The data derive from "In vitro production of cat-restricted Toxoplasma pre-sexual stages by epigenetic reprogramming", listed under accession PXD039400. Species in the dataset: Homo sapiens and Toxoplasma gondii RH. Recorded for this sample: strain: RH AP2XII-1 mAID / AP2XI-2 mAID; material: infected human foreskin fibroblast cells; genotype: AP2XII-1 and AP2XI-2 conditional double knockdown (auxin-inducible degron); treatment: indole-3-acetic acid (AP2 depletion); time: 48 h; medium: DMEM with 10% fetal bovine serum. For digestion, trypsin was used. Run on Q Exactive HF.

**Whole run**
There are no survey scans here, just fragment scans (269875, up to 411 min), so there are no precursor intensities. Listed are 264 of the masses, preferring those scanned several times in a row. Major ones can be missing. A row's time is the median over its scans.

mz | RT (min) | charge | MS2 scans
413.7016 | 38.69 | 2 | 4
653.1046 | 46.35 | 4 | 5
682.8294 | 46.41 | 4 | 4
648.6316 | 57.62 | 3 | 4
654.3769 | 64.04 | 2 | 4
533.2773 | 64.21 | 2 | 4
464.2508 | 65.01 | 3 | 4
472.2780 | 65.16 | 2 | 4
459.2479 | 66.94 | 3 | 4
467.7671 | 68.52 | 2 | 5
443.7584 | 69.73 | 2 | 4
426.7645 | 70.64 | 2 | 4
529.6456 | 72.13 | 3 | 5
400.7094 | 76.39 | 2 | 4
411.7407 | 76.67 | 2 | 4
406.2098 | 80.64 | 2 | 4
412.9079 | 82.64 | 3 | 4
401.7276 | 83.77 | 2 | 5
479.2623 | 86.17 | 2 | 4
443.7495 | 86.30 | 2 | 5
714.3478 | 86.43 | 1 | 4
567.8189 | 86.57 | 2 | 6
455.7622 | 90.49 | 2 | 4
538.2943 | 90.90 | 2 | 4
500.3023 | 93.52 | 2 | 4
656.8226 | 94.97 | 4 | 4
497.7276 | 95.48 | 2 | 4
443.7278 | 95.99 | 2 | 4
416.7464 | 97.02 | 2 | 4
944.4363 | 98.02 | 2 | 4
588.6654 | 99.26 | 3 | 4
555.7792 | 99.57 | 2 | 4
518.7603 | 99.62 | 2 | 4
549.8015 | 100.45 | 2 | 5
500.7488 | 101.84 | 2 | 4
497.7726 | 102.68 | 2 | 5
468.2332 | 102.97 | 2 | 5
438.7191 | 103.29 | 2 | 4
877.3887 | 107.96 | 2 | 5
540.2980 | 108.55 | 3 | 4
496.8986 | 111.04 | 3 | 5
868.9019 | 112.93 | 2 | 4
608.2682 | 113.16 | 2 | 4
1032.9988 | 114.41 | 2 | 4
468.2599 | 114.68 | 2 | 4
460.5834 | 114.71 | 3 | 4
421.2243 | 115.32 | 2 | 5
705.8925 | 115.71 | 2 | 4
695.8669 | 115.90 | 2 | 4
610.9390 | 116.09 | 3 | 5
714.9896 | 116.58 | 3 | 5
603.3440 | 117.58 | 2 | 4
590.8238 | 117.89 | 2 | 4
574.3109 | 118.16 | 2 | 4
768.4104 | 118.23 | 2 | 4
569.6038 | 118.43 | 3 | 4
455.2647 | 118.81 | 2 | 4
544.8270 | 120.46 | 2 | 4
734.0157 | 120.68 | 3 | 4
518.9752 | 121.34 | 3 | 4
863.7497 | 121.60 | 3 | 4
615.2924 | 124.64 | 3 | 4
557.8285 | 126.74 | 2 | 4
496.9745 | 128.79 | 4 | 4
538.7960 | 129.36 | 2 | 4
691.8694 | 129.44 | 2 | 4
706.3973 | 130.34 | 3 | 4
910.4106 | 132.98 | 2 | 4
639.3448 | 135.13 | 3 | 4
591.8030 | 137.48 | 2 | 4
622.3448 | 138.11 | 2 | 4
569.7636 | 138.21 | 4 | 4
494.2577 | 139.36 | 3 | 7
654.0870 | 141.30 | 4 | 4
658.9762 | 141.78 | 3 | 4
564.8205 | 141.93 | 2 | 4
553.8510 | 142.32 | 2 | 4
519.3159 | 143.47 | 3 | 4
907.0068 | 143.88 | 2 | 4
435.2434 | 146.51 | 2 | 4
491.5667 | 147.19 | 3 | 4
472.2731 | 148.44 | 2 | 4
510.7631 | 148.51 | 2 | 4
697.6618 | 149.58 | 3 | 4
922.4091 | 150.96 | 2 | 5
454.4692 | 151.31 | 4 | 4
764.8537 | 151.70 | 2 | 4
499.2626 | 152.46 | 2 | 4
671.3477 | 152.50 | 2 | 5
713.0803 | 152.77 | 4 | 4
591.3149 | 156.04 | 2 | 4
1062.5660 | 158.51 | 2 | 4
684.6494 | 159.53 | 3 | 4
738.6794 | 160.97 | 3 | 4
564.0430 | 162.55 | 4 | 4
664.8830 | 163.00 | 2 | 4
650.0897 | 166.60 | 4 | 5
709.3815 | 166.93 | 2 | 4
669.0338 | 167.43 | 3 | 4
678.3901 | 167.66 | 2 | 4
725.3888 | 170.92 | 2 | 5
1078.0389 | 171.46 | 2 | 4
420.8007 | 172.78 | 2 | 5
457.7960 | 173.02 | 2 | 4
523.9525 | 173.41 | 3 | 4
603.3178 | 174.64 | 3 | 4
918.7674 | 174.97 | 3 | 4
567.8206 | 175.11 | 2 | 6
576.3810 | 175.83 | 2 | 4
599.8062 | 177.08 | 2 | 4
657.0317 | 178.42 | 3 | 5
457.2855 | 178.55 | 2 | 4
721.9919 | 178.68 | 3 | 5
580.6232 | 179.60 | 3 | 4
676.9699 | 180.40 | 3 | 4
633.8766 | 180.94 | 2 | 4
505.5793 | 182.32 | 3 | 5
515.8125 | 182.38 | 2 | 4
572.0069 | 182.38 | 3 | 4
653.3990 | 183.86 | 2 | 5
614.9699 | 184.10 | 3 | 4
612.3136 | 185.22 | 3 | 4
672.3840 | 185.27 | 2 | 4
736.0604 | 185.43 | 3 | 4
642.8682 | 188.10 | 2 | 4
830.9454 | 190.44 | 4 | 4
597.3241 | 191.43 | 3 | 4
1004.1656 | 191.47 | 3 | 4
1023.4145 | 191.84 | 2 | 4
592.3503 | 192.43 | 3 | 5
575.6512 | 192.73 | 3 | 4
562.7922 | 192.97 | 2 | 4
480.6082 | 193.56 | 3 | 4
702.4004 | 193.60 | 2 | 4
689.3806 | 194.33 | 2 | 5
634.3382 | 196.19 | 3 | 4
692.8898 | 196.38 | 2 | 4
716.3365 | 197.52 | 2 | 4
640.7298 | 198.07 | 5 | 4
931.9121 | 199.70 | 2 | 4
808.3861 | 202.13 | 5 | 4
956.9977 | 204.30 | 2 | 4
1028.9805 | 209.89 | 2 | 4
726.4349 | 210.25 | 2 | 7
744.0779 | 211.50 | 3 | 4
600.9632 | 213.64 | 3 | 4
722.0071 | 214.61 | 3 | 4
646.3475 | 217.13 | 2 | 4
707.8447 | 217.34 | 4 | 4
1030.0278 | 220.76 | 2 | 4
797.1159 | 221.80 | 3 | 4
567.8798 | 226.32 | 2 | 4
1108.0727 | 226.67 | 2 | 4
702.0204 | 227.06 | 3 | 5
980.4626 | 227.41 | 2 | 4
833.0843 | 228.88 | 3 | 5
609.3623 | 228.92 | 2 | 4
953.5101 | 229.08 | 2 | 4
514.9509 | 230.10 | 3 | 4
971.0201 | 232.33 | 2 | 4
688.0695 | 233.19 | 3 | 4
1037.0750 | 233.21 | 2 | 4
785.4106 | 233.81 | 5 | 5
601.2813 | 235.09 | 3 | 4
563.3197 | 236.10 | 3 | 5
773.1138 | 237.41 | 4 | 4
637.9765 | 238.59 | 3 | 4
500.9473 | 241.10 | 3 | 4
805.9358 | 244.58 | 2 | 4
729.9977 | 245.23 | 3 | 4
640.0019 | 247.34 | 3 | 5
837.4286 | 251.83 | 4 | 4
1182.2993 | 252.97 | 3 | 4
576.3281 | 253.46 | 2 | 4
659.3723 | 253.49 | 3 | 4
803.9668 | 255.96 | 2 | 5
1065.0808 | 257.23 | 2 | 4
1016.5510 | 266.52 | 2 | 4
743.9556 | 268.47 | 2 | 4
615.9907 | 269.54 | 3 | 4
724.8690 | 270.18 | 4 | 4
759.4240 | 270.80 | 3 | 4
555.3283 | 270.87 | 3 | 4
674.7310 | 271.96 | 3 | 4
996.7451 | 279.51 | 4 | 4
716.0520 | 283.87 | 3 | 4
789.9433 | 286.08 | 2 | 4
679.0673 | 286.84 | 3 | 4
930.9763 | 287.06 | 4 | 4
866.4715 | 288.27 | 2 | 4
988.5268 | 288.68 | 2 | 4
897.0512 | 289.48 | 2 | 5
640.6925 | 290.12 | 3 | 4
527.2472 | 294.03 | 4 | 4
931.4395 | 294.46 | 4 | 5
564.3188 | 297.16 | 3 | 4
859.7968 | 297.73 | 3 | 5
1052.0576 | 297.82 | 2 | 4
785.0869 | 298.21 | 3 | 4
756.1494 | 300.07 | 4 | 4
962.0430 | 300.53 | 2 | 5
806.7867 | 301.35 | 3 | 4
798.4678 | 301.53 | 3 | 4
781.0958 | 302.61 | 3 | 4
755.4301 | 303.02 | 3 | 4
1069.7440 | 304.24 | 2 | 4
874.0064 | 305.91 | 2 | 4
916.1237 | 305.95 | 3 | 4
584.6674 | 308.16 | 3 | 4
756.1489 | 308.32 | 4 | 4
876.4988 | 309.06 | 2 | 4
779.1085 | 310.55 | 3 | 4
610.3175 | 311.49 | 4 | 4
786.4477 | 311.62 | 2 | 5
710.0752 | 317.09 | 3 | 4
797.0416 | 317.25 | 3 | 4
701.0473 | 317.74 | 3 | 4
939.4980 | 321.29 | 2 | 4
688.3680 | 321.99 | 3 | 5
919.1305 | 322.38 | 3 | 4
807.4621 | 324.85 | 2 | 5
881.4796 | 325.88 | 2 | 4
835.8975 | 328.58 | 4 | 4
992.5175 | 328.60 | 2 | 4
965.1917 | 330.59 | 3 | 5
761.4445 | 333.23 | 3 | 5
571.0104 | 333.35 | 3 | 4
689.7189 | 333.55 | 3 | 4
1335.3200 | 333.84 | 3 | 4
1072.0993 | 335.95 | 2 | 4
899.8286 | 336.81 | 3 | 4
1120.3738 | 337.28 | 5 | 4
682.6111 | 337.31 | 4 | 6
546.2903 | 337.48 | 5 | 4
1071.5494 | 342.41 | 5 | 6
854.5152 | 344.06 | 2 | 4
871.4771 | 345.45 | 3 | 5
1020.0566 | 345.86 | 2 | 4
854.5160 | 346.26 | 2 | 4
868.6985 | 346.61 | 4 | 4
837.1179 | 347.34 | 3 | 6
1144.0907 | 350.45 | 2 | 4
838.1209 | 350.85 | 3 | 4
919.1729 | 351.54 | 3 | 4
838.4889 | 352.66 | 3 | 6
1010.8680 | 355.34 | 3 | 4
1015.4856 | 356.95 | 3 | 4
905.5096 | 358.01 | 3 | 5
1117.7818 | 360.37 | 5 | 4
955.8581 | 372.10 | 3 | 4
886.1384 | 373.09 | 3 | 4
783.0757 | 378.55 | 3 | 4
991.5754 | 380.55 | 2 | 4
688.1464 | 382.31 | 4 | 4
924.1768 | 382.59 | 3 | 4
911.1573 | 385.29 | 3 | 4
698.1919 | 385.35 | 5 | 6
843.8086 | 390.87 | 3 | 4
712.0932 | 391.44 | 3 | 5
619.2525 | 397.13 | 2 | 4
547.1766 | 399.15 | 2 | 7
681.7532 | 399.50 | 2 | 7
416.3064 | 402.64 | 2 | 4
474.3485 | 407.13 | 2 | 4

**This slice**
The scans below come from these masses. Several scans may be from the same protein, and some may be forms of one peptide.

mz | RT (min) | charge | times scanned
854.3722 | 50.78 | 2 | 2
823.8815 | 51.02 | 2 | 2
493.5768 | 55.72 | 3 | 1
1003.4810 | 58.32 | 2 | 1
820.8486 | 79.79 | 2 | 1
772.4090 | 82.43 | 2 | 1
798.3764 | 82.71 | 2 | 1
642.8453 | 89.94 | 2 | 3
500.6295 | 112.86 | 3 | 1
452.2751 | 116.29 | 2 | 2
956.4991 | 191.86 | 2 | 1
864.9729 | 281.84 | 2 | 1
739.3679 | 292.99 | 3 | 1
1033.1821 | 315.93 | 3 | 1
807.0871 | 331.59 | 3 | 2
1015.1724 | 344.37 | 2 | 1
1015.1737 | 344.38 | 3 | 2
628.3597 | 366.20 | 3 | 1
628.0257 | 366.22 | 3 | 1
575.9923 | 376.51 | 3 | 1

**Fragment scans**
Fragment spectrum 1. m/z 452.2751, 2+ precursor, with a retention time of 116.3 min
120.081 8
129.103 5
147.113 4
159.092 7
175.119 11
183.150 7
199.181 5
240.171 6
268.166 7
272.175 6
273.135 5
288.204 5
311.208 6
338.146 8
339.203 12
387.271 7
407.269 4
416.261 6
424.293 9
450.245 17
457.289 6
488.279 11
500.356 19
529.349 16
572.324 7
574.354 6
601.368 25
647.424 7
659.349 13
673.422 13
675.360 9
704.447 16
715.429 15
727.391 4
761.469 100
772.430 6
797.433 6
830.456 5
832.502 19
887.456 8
Candidate peptides:
  AAGGFLVLR: very strong, 99%
Source protein: NUDIX hydrolase domain-containing protein (BN1205_102360, B6KFM6, Toxoplasma gondii)
Interpreted peaks: y1 = 175.119, y2 = 288.204, y3 = 387.271, y4 = 500.356, y5 = 647.424, y6 = 704.447, y7 = 761.469, y8 = 832.502, immonium F = 120.081
Likely also present: NKVQDLENQLR/3 at m/z 452.92, with y3 = 416.261, y5 = 659.349, y6 = 772.430, y7 = 887.456

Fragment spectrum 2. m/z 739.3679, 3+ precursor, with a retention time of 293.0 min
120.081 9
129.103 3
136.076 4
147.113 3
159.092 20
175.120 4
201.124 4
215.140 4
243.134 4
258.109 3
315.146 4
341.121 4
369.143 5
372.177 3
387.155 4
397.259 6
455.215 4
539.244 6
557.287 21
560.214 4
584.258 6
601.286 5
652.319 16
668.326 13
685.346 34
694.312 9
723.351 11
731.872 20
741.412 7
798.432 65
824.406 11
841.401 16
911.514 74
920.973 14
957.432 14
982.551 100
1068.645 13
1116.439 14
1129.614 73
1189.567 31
Candidate peptides:
  GDWQTLEEQFALLQC[Carbamidomethyl]HLK: strong, 90%
Source protein: WD domain, G-beta repeat-containing protein (BN1205_016990, B9Q5R6, Toxoplasma gondii)
Interpreted peaks: y1 = 147.113, y3 = 397.259, y4 = 557.287, y5 = 685.346, y6 = 798.432, y7 = 911.514, y8 = 982.551, y9 = 1129.614, y1-18 = 129.103, y5-17 = 668.326, y15-17(2+) = 920.973, b3-18 = 341.121, int. TL = 215.140, int. LE = 243.134, int. EQ = 258.109, int. WQ = 315.146, int. LEE = 372.177, int. LQC[Carbamidomethyl]H = 539.244, immonium F = 120.081, immonium W = 159.092

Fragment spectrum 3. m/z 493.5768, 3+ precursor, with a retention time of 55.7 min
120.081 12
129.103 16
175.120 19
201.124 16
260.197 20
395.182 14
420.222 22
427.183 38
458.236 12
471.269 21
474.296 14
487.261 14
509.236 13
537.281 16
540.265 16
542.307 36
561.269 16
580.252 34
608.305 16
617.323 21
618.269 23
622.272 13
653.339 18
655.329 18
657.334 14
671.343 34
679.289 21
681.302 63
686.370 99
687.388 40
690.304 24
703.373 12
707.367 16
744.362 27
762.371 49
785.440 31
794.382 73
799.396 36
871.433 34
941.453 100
Candidate peptides:
  LGTEHFITC[Carbamidomethyl]STGR: very strong, 99%
Source protein: WD domain, G-beta repeat-containing protein (BN1205_016990, B9Q5R6, Toxoplasma gondii)
Interpreted peaks: y1 = 175.120, y4 = 420.222, y5 = 580.252, y6 = 681.302, y7 = 794.382, y8 = 941.453, immonium F = 120.081

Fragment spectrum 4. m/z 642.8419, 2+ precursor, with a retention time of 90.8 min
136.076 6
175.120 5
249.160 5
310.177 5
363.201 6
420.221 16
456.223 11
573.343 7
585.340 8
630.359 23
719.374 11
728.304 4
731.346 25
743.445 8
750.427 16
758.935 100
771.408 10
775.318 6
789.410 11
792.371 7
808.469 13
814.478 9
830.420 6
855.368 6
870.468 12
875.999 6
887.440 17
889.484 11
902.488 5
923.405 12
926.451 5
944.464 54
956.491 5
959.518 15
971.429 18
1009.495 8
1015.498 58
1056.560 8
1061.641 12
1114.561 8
Candidate peptides:
  GLVAGGVSPWEGR: very strong, 99%
Source protein: WD domain, G-beta repeat-containing protein (BN1205_016990, B9Q5R6, Toxoplasma gondii)
Interpreted peaks: y1 = 175.120, y6 = 731.346, y7 = 830.420, y8 = 887.440, y9 = 944.464, y10 = 1015.498, y11 = 1114.561, y9-18 = 926.451

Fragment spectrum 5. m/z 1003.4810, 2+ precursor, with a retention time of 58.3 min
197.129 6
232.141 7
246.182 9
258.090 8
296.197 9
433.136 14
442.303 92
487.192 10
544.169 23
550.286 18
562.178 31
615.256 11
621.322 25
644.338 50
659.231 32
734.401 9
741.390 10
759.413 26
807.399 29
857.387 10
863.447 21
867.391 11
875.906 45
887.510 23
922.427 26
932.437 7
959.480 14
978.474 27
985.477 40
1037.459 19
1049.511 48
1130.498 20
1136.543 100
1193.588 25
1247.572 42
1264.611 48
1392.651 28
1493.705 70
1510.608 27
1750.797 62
Candidate peptides:
  AALPC[Carbamidomethyl]TQQSADEIASSSAAK: very strong, 99%
Source protein: WD domain, G-beta repeat-containing protein (BN1205_016990, B9Q5R6, Toxoplasma gondii)
Interpreted peaks: y6 = 550.286, y7 = 621.322, y8 = 734.401, y9 = 863.447, y10 = 978.474, y11 = 1049.511, y12 = 1136.543, y13 = 1264.611, y14 = 1392.651, y15 = 1493.705, y17 = 1750.797, y17(2+) = 875.906, y18(2+) = 932.437, y13-17 = 1247.572, y17-17(2+) = 867.391, int. PC[Carbamidomethyl] = 258.090, int. PC[Carbamidomethyl]TQQ = 615.256

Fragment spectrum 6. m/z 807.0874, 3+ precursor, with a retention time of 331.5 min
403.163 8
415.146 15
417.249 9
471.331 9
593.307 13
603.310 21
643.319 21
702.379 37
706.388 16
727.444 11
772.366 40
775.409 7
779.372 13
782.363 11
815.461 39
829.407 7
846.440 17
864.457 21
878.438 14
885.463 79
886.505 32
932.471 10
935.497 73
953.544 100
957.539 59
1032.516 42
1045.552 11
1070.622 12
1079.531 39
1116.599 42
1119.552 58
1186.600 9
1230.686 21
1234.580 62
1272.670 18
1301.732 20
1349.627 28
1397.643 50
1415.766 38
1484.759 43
Candidate peptides:
  AHGDVLLSAAPDSDLAALVADLER: very strong, 99%
Source protein: WD domain, G-beta repeat-containing protein (BN1205_016990, B9Q5R6, Toxoplasma gondii)
Interpreted peaks: y3 = 417.249, y5 = 603.310, y6 = 702.379, y7 = 815.461, y8 = 886.505, y9 = 957.539, y10 = 1070.622, y12 = 1272.670, y14 = 1484.759, b6 = 593.307, b7 = 706.388, b9 = 864.457, b10 = 935.497, b14 = 1349.627, b8-18 = 775.409, b9-18 = 846.440, int. PDSD = 415.146

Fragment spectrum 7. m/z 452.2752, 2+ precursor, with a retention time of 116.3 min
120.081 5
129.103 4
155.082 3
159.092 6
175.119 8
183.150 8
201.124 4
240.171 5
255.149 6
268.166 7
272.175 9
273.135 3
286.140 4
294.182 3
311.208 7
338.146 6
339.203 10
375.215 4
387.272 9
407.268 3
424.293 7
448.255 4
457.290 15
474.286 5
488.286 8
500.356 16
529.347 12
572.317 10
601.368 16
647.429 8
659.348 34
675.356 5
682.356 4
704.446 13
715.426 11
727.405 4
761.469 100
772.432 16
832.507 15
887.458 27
Same precursor as scan 1 and at about the same time. Shared peaks include that scan's y1, y3, y4, y5, y6, y7 and y8.
Candidate peptides:
  AAGGFLVLR: very strong, 99%
Source protein: NUDIX hydrolase domain-containing protein (BN1205_102360, B6KFM6, Toxoplasma gondii)
Interpreted peaks: y1 = 175.119, y3 = 387.272, y4 = 500.356, y5 = 647.429, y6 = 704.446, y7 = 761.469, y8 = 832.507, immonium F = 120.081

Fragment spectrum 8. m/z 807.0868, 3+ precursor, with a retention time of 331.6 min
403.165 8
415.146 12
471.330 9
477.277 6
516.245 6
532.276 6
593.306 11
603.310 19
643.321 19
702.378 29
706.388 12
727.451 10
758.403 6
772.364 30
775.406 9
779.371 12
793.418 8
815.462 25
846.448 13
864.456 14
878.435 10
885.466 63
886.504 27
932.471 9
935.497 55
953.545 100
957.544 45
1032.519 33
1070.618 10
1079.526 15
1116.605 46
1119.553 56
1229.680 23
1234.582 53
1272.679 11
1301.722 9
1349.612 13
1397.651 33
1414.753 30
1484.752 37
The same precursor as scan 6 and at about the same time. The peaks in common include that scan's y5, y6, y7, y8, y9, y10, y12 and y14.
Candidate peptides:
  AHGDVLLSAAPDSDLAALVADLER: very strong, 99%
Source protein: WD domain, G-beta repeat-containing protein (BN1205_016990, B9Q5R6, Toxoplasma gondii)
Interpreted peaks: y4 = 532.276, y5 = 603.310, y6 = 702.378, y7 = 815.462, y8 = 886.504, y9 = 957.544, y10 = 1070.618, y12 = 1272.679, y14 = 1484.752, b6 = 593.306, b7 = 706.388, b8 = 793.418, b9 = 864.456, b10 = 935.497, b14 = 1349.612, b8-18 = 775.406, b9-18 = 846.448, int. PDSD = 415.146

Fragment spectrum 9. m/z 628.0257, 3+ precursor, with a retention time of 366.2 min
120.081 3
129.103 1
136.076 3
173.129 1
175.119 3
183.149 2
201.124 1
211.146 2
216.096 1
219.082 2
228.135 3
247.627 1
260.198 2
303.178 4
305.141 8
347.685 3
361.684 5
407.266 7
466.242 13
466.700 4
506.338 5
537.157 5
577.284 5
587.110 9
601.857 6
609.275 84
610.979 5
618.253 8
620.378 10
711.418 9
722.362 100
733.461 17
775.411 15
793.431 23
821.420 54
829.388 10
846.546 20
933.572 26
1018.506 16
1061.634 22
Candidate peptides:
  RHEADLVQSLLNVFLK: very strong, 99%
Source protein: WD domain, G-beta repeat-containing protein (BN1205_016990, B9Q5R6, Toxoplasma gondii)
Interpreted peaks: y2 = 260.198, y3 = 407.266, y4 = 506.338, y5 = 620.378, y6 = 733.461, y7 = 846.546, y8 = 933.572, y9 = 1061.634, b4(2+) = 247.627, b5 = 609.275, b5(2+) = 305.141, b6 = 722.362, b6(2+) = 361.684, b7 = 821.420, y1-18 = 129.103, b8-18(2+) = 466.242, b9-18 = 1018.506, a7 = 793.431, int. SL-28 = 173.129, int. SL = 201.124, int. QS = 216.096, int. VQ = 228.135, immonium F = 120.081

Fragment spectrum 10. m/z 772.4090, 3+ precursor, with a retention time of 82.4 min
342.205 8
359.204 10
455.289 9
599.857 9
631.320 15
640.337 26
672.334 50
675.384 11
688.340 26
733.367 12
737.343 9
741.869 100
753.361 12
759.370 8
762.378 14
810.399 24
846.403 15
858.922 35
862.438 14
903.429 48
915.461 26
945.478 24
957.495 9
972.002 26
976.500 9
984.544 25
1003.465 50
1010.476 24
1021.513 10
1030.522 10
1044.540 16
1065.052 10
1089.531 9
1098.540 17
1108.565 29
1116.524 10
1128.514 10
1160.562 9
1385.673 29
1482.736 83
Candidate peptides:
  VSSVILPHPPQASVGSAGPGGTGSR: very strong, 99%
Source protein: Manganese resistance 1 protein, putative (BN1205_040280, A0A125YSG7, Toxoplasma gondii)
Interpreted peaks: y7 = 631.320, y8 = 688.340, y9 = 759.370, y10 = 846.403, y11 = 903.429, y13 = 1089.531, y14 = 1160.562, y16 = 1385.673, y17 = 1482.736, y17(2+) = 741.869, y18(2+) = 810.399, y19(2+) = 858.922, y20(2+) = 915.461, y21(2+) = 972.002, y23(2+) = 1065.052, y24(2+) = 1108.565, y17-17(2+) = 733.367

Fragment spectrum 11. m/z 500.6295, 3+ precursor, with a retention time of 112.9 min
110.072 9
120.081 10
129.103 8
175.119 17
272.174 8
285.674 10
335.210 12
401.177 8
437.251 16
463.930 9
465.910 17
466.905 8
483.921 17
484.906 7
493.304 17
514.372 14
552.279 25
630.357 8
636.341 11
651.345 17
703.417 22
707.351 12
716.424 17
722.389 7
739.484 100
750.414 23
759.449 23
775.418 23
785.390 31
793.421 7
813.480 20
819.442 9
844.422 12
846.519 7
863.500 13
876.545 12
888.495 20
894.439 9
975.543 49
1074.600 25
Candidate peptides:
  LQAIVSIEEIKEK: strong, 90%
Source protein: WD domain, G-beta repeat-containing protein (BN1205_016990, B9Q5R6, Toxoplasma gondii)
Interpreted peaks: y6 = 775.418, y7 = 888.495, y8 = 975.543, y9 = 1074.600, y1-18 = 129.103

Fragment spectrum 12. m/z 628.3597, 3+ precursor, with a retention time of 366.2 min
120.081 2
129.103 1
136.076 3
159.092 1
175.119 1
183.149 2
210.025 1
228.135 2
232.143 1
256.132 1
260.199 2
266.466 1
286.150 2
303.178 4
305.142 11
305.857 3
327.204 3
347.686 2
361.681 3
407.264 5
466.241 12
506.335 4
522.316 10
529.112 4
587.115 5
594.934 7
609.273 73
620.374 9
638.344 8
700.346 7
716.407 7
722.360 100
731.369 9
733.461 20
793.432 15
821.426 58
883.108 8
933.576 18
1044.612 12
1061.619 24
Candidate peptides:
  RHEADLVQSLLNVFLK via the M+1 peak: very strong, 99%
Source protein: WD domain, G-beta repeat-containing protein (BN1205_016990, B9Q5R6, Toxoplasma gondii)
Interpreted peaks: y2 = 260.199, y3 = 407.264, y4 = 506.335, y5 = 620.374, y6 = 733.461, y8 = 933.576, y9 = 1061.619, b5 = 609.273, b5(2+) = 305.142, b6 = 722.360, b6(2+) = 361.681, b7 = 821.426, y1-18 = 129.103, y9-17 = 1044.612, y9-18(2+) = 522.316, b8-18(2+) = 466.241, a7 = 793.432, int. VQ = 228.135, int. LNV = 327.204, immonium F = 120.081

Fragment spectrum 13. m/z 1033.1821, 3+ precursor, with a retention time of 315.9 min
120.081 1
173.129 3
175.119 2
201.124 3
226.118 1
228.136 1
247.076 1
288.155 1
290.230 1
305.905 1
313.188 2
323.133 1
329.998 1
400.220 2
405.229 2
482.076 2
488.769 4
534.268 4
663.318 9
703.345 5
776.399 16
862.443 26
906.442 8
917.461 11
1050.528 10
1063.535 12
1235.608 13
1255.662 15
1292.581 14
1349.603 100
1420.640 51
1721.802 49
Candidate peptides:
  SLSPSGVSLAVHQIGMLAGGSDQEIEEMVR: strong, 90%
Source protein: WD domain, G-beta repeat-containing protein (BN1205_016990, B9Q5R6, Toxoplasma gondii)
Interpreted peaks: y1 = 175.119, y3 = 405.229, y4 = 534.268, y5 = 663.318, y6 = 776.399, y11 = 1292.581, y12 = 1349.603, y13 = 1420.640, y16 = 1721.802, y23(2+) = 1235.608, b2 = 201.124, b3 = 288.155, a2 = 173.129

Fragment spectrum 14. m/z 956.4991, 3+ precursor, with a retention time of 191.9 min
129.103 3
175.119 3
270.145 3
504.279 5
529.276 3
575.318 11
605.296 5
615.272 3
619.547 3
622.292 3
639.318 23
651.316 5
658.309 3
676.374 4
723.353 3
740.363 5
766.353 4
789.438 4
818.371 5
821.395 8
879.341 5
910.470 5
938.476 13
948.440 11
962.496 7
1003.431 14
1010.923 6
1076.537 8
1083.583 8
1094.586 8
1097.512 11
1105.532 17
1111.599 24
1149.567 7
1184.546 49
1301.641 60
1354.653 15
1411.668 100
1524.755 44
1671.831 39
Candidate peptides:
  VRELEGGVVATPASSLPQDAESVEASLR: weak, 60%
Source protein: Protein CASP (TGRH88_064980, A0A7J6JVW5, Toxoplasma gondii), if the peptide is right
Interpreted peaks: y1 = 175.119, y5 = 575.318, y10 = 1076.537, y12 = 1301.641, y12(2+) = 651.316, b11 = 1111.599, y16-18(2+) = 821.395, b11-17 = 1094.586, int. ATP = 270.145
Likely also present: KLFIGGLSFETTDESLR/2 at m/z 957.01, with y4 = 504.279, y9 = 1097.512, y10 = 1184.546, y12 = 1354.653, y13 = 1411.668, y14 = 1524.755, y15 = 1671.831

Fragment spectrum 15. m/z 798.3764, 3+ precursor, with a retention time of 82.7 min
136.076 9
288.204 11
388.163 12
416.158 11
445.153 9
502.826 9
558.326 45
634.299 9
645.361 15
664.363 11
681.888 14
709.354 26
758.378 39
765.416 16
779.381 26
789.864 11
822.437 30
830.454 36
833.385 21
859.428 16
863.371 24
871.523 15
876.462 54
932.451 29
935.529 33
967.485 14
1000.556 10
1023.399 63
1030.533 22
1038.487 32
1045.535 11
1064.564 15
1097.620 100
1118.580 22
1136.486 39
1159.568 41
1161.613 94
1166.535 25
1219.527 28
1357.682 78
Candidate peptides:
  SLEEASSISASDLSSTHWTEQK: weak, 50%
  C[Carbamidomethyl]SHFTQDFLPVQGIEDSFHK via the M+1 peak: very weak, 15%
More than one sequence is compatible with the scan.
Source protein: Microtubule-associated protein 10 (MAP10, Q9P2G4, Homo sapiens), if the peptide is right
Interpreted peaks for the leading candidate: y17(2+) = 932.451
Likely also present: QWM[Oxidation]IC[Carbamidomethyl]GGDDC[Carbamidomethyl]ALR/2 at m/z 799.34, with y2 = 288.204, y5 = 634.299, y8 = 863.371, y9 = 1023.399, y10 = 1136.486

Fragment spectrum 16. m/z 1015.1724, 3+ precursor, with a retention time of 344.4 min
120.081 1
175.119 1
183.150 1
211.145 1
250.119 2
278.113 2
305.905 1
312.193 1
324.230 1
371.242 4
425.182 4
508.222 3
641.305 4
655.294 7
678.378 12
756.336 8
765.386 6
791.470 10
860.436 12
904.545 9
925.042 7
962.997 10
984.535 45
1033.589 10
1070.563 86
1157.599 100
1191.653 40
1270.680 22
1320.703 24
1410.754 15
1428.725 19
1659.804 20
Candidate peptides:
  GHIGPVGFM[Oxidation]SFYDGIQEGTELLTTSTLR via the M+1 peak: strong, 85%
Source protein: WD domain, G-beta repeat-containing protein (BN1205_016990, B9Q5R6, Toxoplasma gondii)
Interpreted peaks: y1 = 175.119, y6 = 678.378, y7 = 791.470, y8 = 904.545, y9 = 1033.589, y11 = 1191.653, y12 = 1320.703, y3-18 = 371.242, immonium F = 120.081

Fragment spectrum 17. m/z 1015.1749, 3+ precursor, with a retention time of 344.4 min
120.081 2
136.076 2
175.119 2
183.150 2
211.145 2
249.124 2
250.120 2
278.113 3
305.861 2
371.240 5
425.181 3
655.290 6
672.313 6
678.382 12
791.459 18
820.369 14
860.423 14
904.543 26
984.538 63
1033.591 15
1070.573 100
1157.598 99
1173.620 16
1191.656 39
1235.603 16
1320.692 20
Candidate peptides:
  GHIGPVGFM[Oxidation]SFYDGIQEGTELLTTSTLR via the M+1 peak: strong, 85%
Source protein: WD domain, G-beta repeat-containing protein (BN1205_016990, B9Q5R6, Toxoplasma gondii)
Interpreted peaks: y1 = 175.119, y6 = 678.382, y7 = 791.459, y8 = 904.543, y9 = 1033.591, y11 = 1191.656, y12 = 1320.692, y3-18 = 371.240, immonium F = 120.081, immonium Y = 136.076

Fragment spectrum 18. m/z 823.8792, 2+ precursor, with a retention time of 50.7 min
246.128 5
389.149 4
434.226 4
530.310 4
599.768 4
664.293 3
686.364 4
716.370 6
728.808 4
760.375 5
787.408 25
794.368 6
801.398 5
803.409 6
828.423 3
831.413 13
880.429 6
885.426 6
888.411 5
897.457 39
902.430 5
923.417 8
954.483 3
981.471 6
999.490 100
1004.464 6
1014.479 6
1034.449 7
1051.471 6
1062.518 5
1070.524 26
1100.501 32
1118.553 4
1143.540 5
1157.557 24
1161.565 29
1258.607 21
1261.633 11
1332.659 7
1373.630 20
Candidate peptides:
  C[Carbamidomethyl]LDTSAPDAGEGVQAR: very strong, 99%
Source protein: WD domain, G-beta repeat-containing protein (BN1205_016990, B9Q5R6, Toxoplasma gondii)
Interpreted peaks: y5 = 530.310, y7 = 716.370, y8 = 787.408, y9 = 902.430, y10 = 999.490, y11 = 1070.524, y12 = 1157.557, y13 = 1258.607, y14 = 1373.630, b3 = 389.149, y10-18 = 981.471, a2 = 246.128

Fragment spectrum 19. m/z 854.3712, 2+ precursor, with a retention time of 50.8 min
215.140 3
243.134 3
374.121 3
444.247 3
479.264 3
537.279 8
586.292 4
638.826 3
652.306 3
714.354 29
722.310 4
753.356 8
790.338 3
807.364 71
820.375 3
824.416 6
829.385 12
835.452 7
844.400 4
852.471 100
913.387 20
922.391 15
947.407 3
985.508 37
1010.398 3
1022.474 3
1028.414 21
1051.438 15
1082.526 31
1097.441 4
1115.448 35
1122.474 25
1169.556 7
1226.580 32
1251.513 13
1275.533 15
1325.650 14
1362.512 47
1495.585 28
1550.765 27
Candidate peptides:
  VIDEEAEDPNEEYR: strong, 90%
Source protein: Manganese resistance 1 protein, putative (BN1205_040280, A0A125YSG7, Toxoplasma gondii)
Interpreted peaks: y6 = 807.364, y7 = 922.391, y8 = 1051.438, y9 = 1122.474, y10 = 1251.513, y12 = 1495.585, y6-17 = 790.338, int. DEE = 374.121

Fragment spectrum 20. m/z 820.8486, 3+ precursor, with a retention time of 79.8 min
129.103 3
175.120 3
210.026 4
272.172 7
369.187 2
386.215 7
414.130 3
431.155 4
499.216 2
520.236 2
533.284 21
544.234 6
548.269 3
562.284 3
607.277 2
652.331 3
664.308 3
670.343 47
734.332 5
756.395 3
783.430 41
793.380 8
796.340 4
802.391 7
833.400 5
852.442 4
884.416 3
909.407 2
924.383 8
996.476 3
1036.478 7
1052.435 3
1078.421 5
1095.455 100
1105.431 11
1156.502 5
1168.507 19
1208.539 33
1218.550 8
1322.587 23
Candidate peptides: not identified

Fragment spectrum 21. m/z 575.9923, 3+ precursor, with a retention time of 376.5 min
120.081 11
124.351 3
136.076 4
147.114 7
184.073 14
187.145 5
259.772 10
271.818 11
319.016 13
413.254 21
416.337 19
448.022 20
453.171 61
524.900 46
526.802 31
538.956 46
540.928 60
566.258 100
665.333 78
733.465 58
Compared with scan 9, this peptide measures about 156.10 Da lighter. Recurring here: that scan's y6. Moved by the same mass: that scan's b5 to 453.171 (b4 here), b6 to 566.258 (b5 here), b7 to 665.333 (b6 here).
Candidate peptides:
  HEADLVQSLLNVFLK: strong, 90%
Source protein: WD domain, G-beta repeat-containing protein (BN1205_016990, B9Q5R6, Toxoplasma gondii)
Interpreted peaks: y1 = 147.114, y6 = 733.465, b4 = 453.171, b5 = 566.258, b6 = 665.333, immonium F = 120.081

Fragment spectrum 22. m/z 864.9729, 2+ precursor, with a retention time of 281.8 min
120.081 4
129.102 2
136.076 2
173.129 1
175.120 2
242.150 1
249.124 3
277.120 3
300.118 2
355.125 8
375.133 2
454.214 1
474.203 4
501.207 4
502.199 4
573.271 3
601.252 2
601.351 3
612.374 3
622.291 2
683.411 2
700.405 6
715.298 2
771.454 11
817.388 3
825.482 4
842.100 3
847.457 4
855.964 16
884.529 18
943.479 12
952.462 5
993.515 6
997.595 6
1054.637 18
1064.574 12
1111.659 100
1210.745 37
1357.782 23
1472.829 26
Candidate peptides:
  QQDFVGGLLAVAQGVAR: very strong, 99%
Source protein: Protein CASP (TGRH88_064980, A0A7J6JVW5, Toxoplasma gondii)
Interpreted peaks: y1 = 175.120, y6 = 601.351, y7 = 700.405, y8 = 771.454, y9 = 884.529, y10 = 997.595, y11 = 1054.637, y12 = 1111.659, y13 = 1210.745, y14 = 1357.782, y15 = 1472.829, b3-17 = 355.125, b4-18 = 501.207, b4-17 = 502.199, b5-17 = 601.252, b7-17 = 715.298, p-18(2+) = 855.964, int. AVA = 242.150, immonium F = 120.081

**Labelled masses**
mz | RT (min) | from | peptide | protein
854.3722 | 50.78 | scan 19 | VIDEEAEDPNEEYR | Manganese resistance 1 protein, putative (A0A125YSG7)
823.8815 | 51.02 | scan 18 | C[Carbamidomethyl]LDTSAPDAGEGVQAR | WD domain, G-beta repeat-containing protein (B9Q5R6)
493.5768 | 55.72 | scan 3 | LGTEHFITC[Carbamidomethyl]STGR | WD domain, G-beta repeat-containing protein (B9Q5R6)
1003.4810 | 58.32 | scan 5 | AALPC[Carbamidomethyl]TQQSADEIASSSAAK | WD domain, G-beta repeat-containing protein (B9Q5R6)
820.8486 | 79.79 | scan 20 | unassigned | -
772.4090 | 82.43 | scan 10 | VSSVILPHPPQASVGSAGPGGTGSR | Manganese resistance 1 protein, putative (A0A125YSG7)
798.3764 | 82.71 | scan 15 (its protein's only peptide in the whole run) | SLEEASSISASDLSSTHWTEQK (uncertain) | MAP10, if the peptide is right (rests on one peptide)
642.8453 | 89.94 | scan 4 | GLVAGGVSPWEGR | WD domain, G-beta repeat-containing protein (B9Q5R6)
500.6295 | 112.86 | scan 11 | LQAIVSIEEIKEK | WD domain, G-beta repeat-containing protein (B9Q5R6)
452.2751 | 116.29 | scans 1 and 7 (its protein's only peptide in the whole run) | AAGGFLVLR | NUDIX hydrolase domain-containing protein (B6KFM6) (rests on one peptide)
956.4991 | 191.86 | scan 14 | VRELEGGVVATPASSLPQDAESVEASLR (uncertain) | Protein CASP (A0A7J6JVW5), if the peptide is right
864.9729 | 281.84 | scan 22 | QQDFVGGLLAVAQGVAR | Protein CASP (A0A7J6JVW5)
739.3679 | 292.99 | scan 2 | GDWQTLEEQFALLQC[Carbamidomethyl]HLK | WD domain, G-beta repeat-containing protein (B9Q5R6)
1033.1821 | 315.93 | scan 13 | SLSPSGVSLAVHQIGMLAGGSDQEIEEMVR | WD domain, G-beta repeat-containing protein (B9Q5R6)
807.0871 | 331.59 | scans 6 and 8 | AHGDVLLSAAPDSDLAALVADLER | WD domain, G-beta repeat-containing protein (B9Q5R6)
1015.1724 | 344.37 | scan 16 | GHIGPVGFM[Oxidation]SFYDGIQEGTELLTTSTLR via the M+1 peak | WD domain, G-beta repeat-containing protein (B9Q5R6)
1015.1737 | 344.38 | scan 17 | GHIGPVGFM[Oxidation]SFYDGIQEGTELLTTSTLR via the M+1 peak | WD domain, G-beta repeat-containing protein (B9Q5R6)
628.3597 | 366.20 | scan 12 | RHEADLVQSLLNVFLK via the M+1 peak | WD domain, G-beta repeat-containing protein (B9Q5R6)
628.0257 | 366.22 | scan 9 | RHEADLVQSLLNVFLK | WD domain, G-beta repeat-containing protein (B9Q5R6)
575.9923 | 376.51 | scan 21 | HEADLVQSLLNVFLK | WD domain, G-beta repeat-containing protein (B9Q5R6)

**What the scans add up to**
- Scans 2, 3, 4, 5, 6, 8, 9, 11, 12, 13, 16, 17, 18 and 21: 11 peptides of WD domain, G-beta repeat-containing protein (BN1205_016990, B9Q5R6, Toxoplasma gondii). These scans cover residues 12-24, 28-47, 118-130, 290-305, 482-509, 899-911, 1021-1050, 1059-1098 and 1102-1119 of its 1127 residues.
- Scans 10 and 19: 2 peptides of Manganese resistance 1 protein, putative (BN1205_040280, A0A125YSG7, Toxoplasma gondii). These scans cover residues 25-49 and 103-116 of its 501 residues.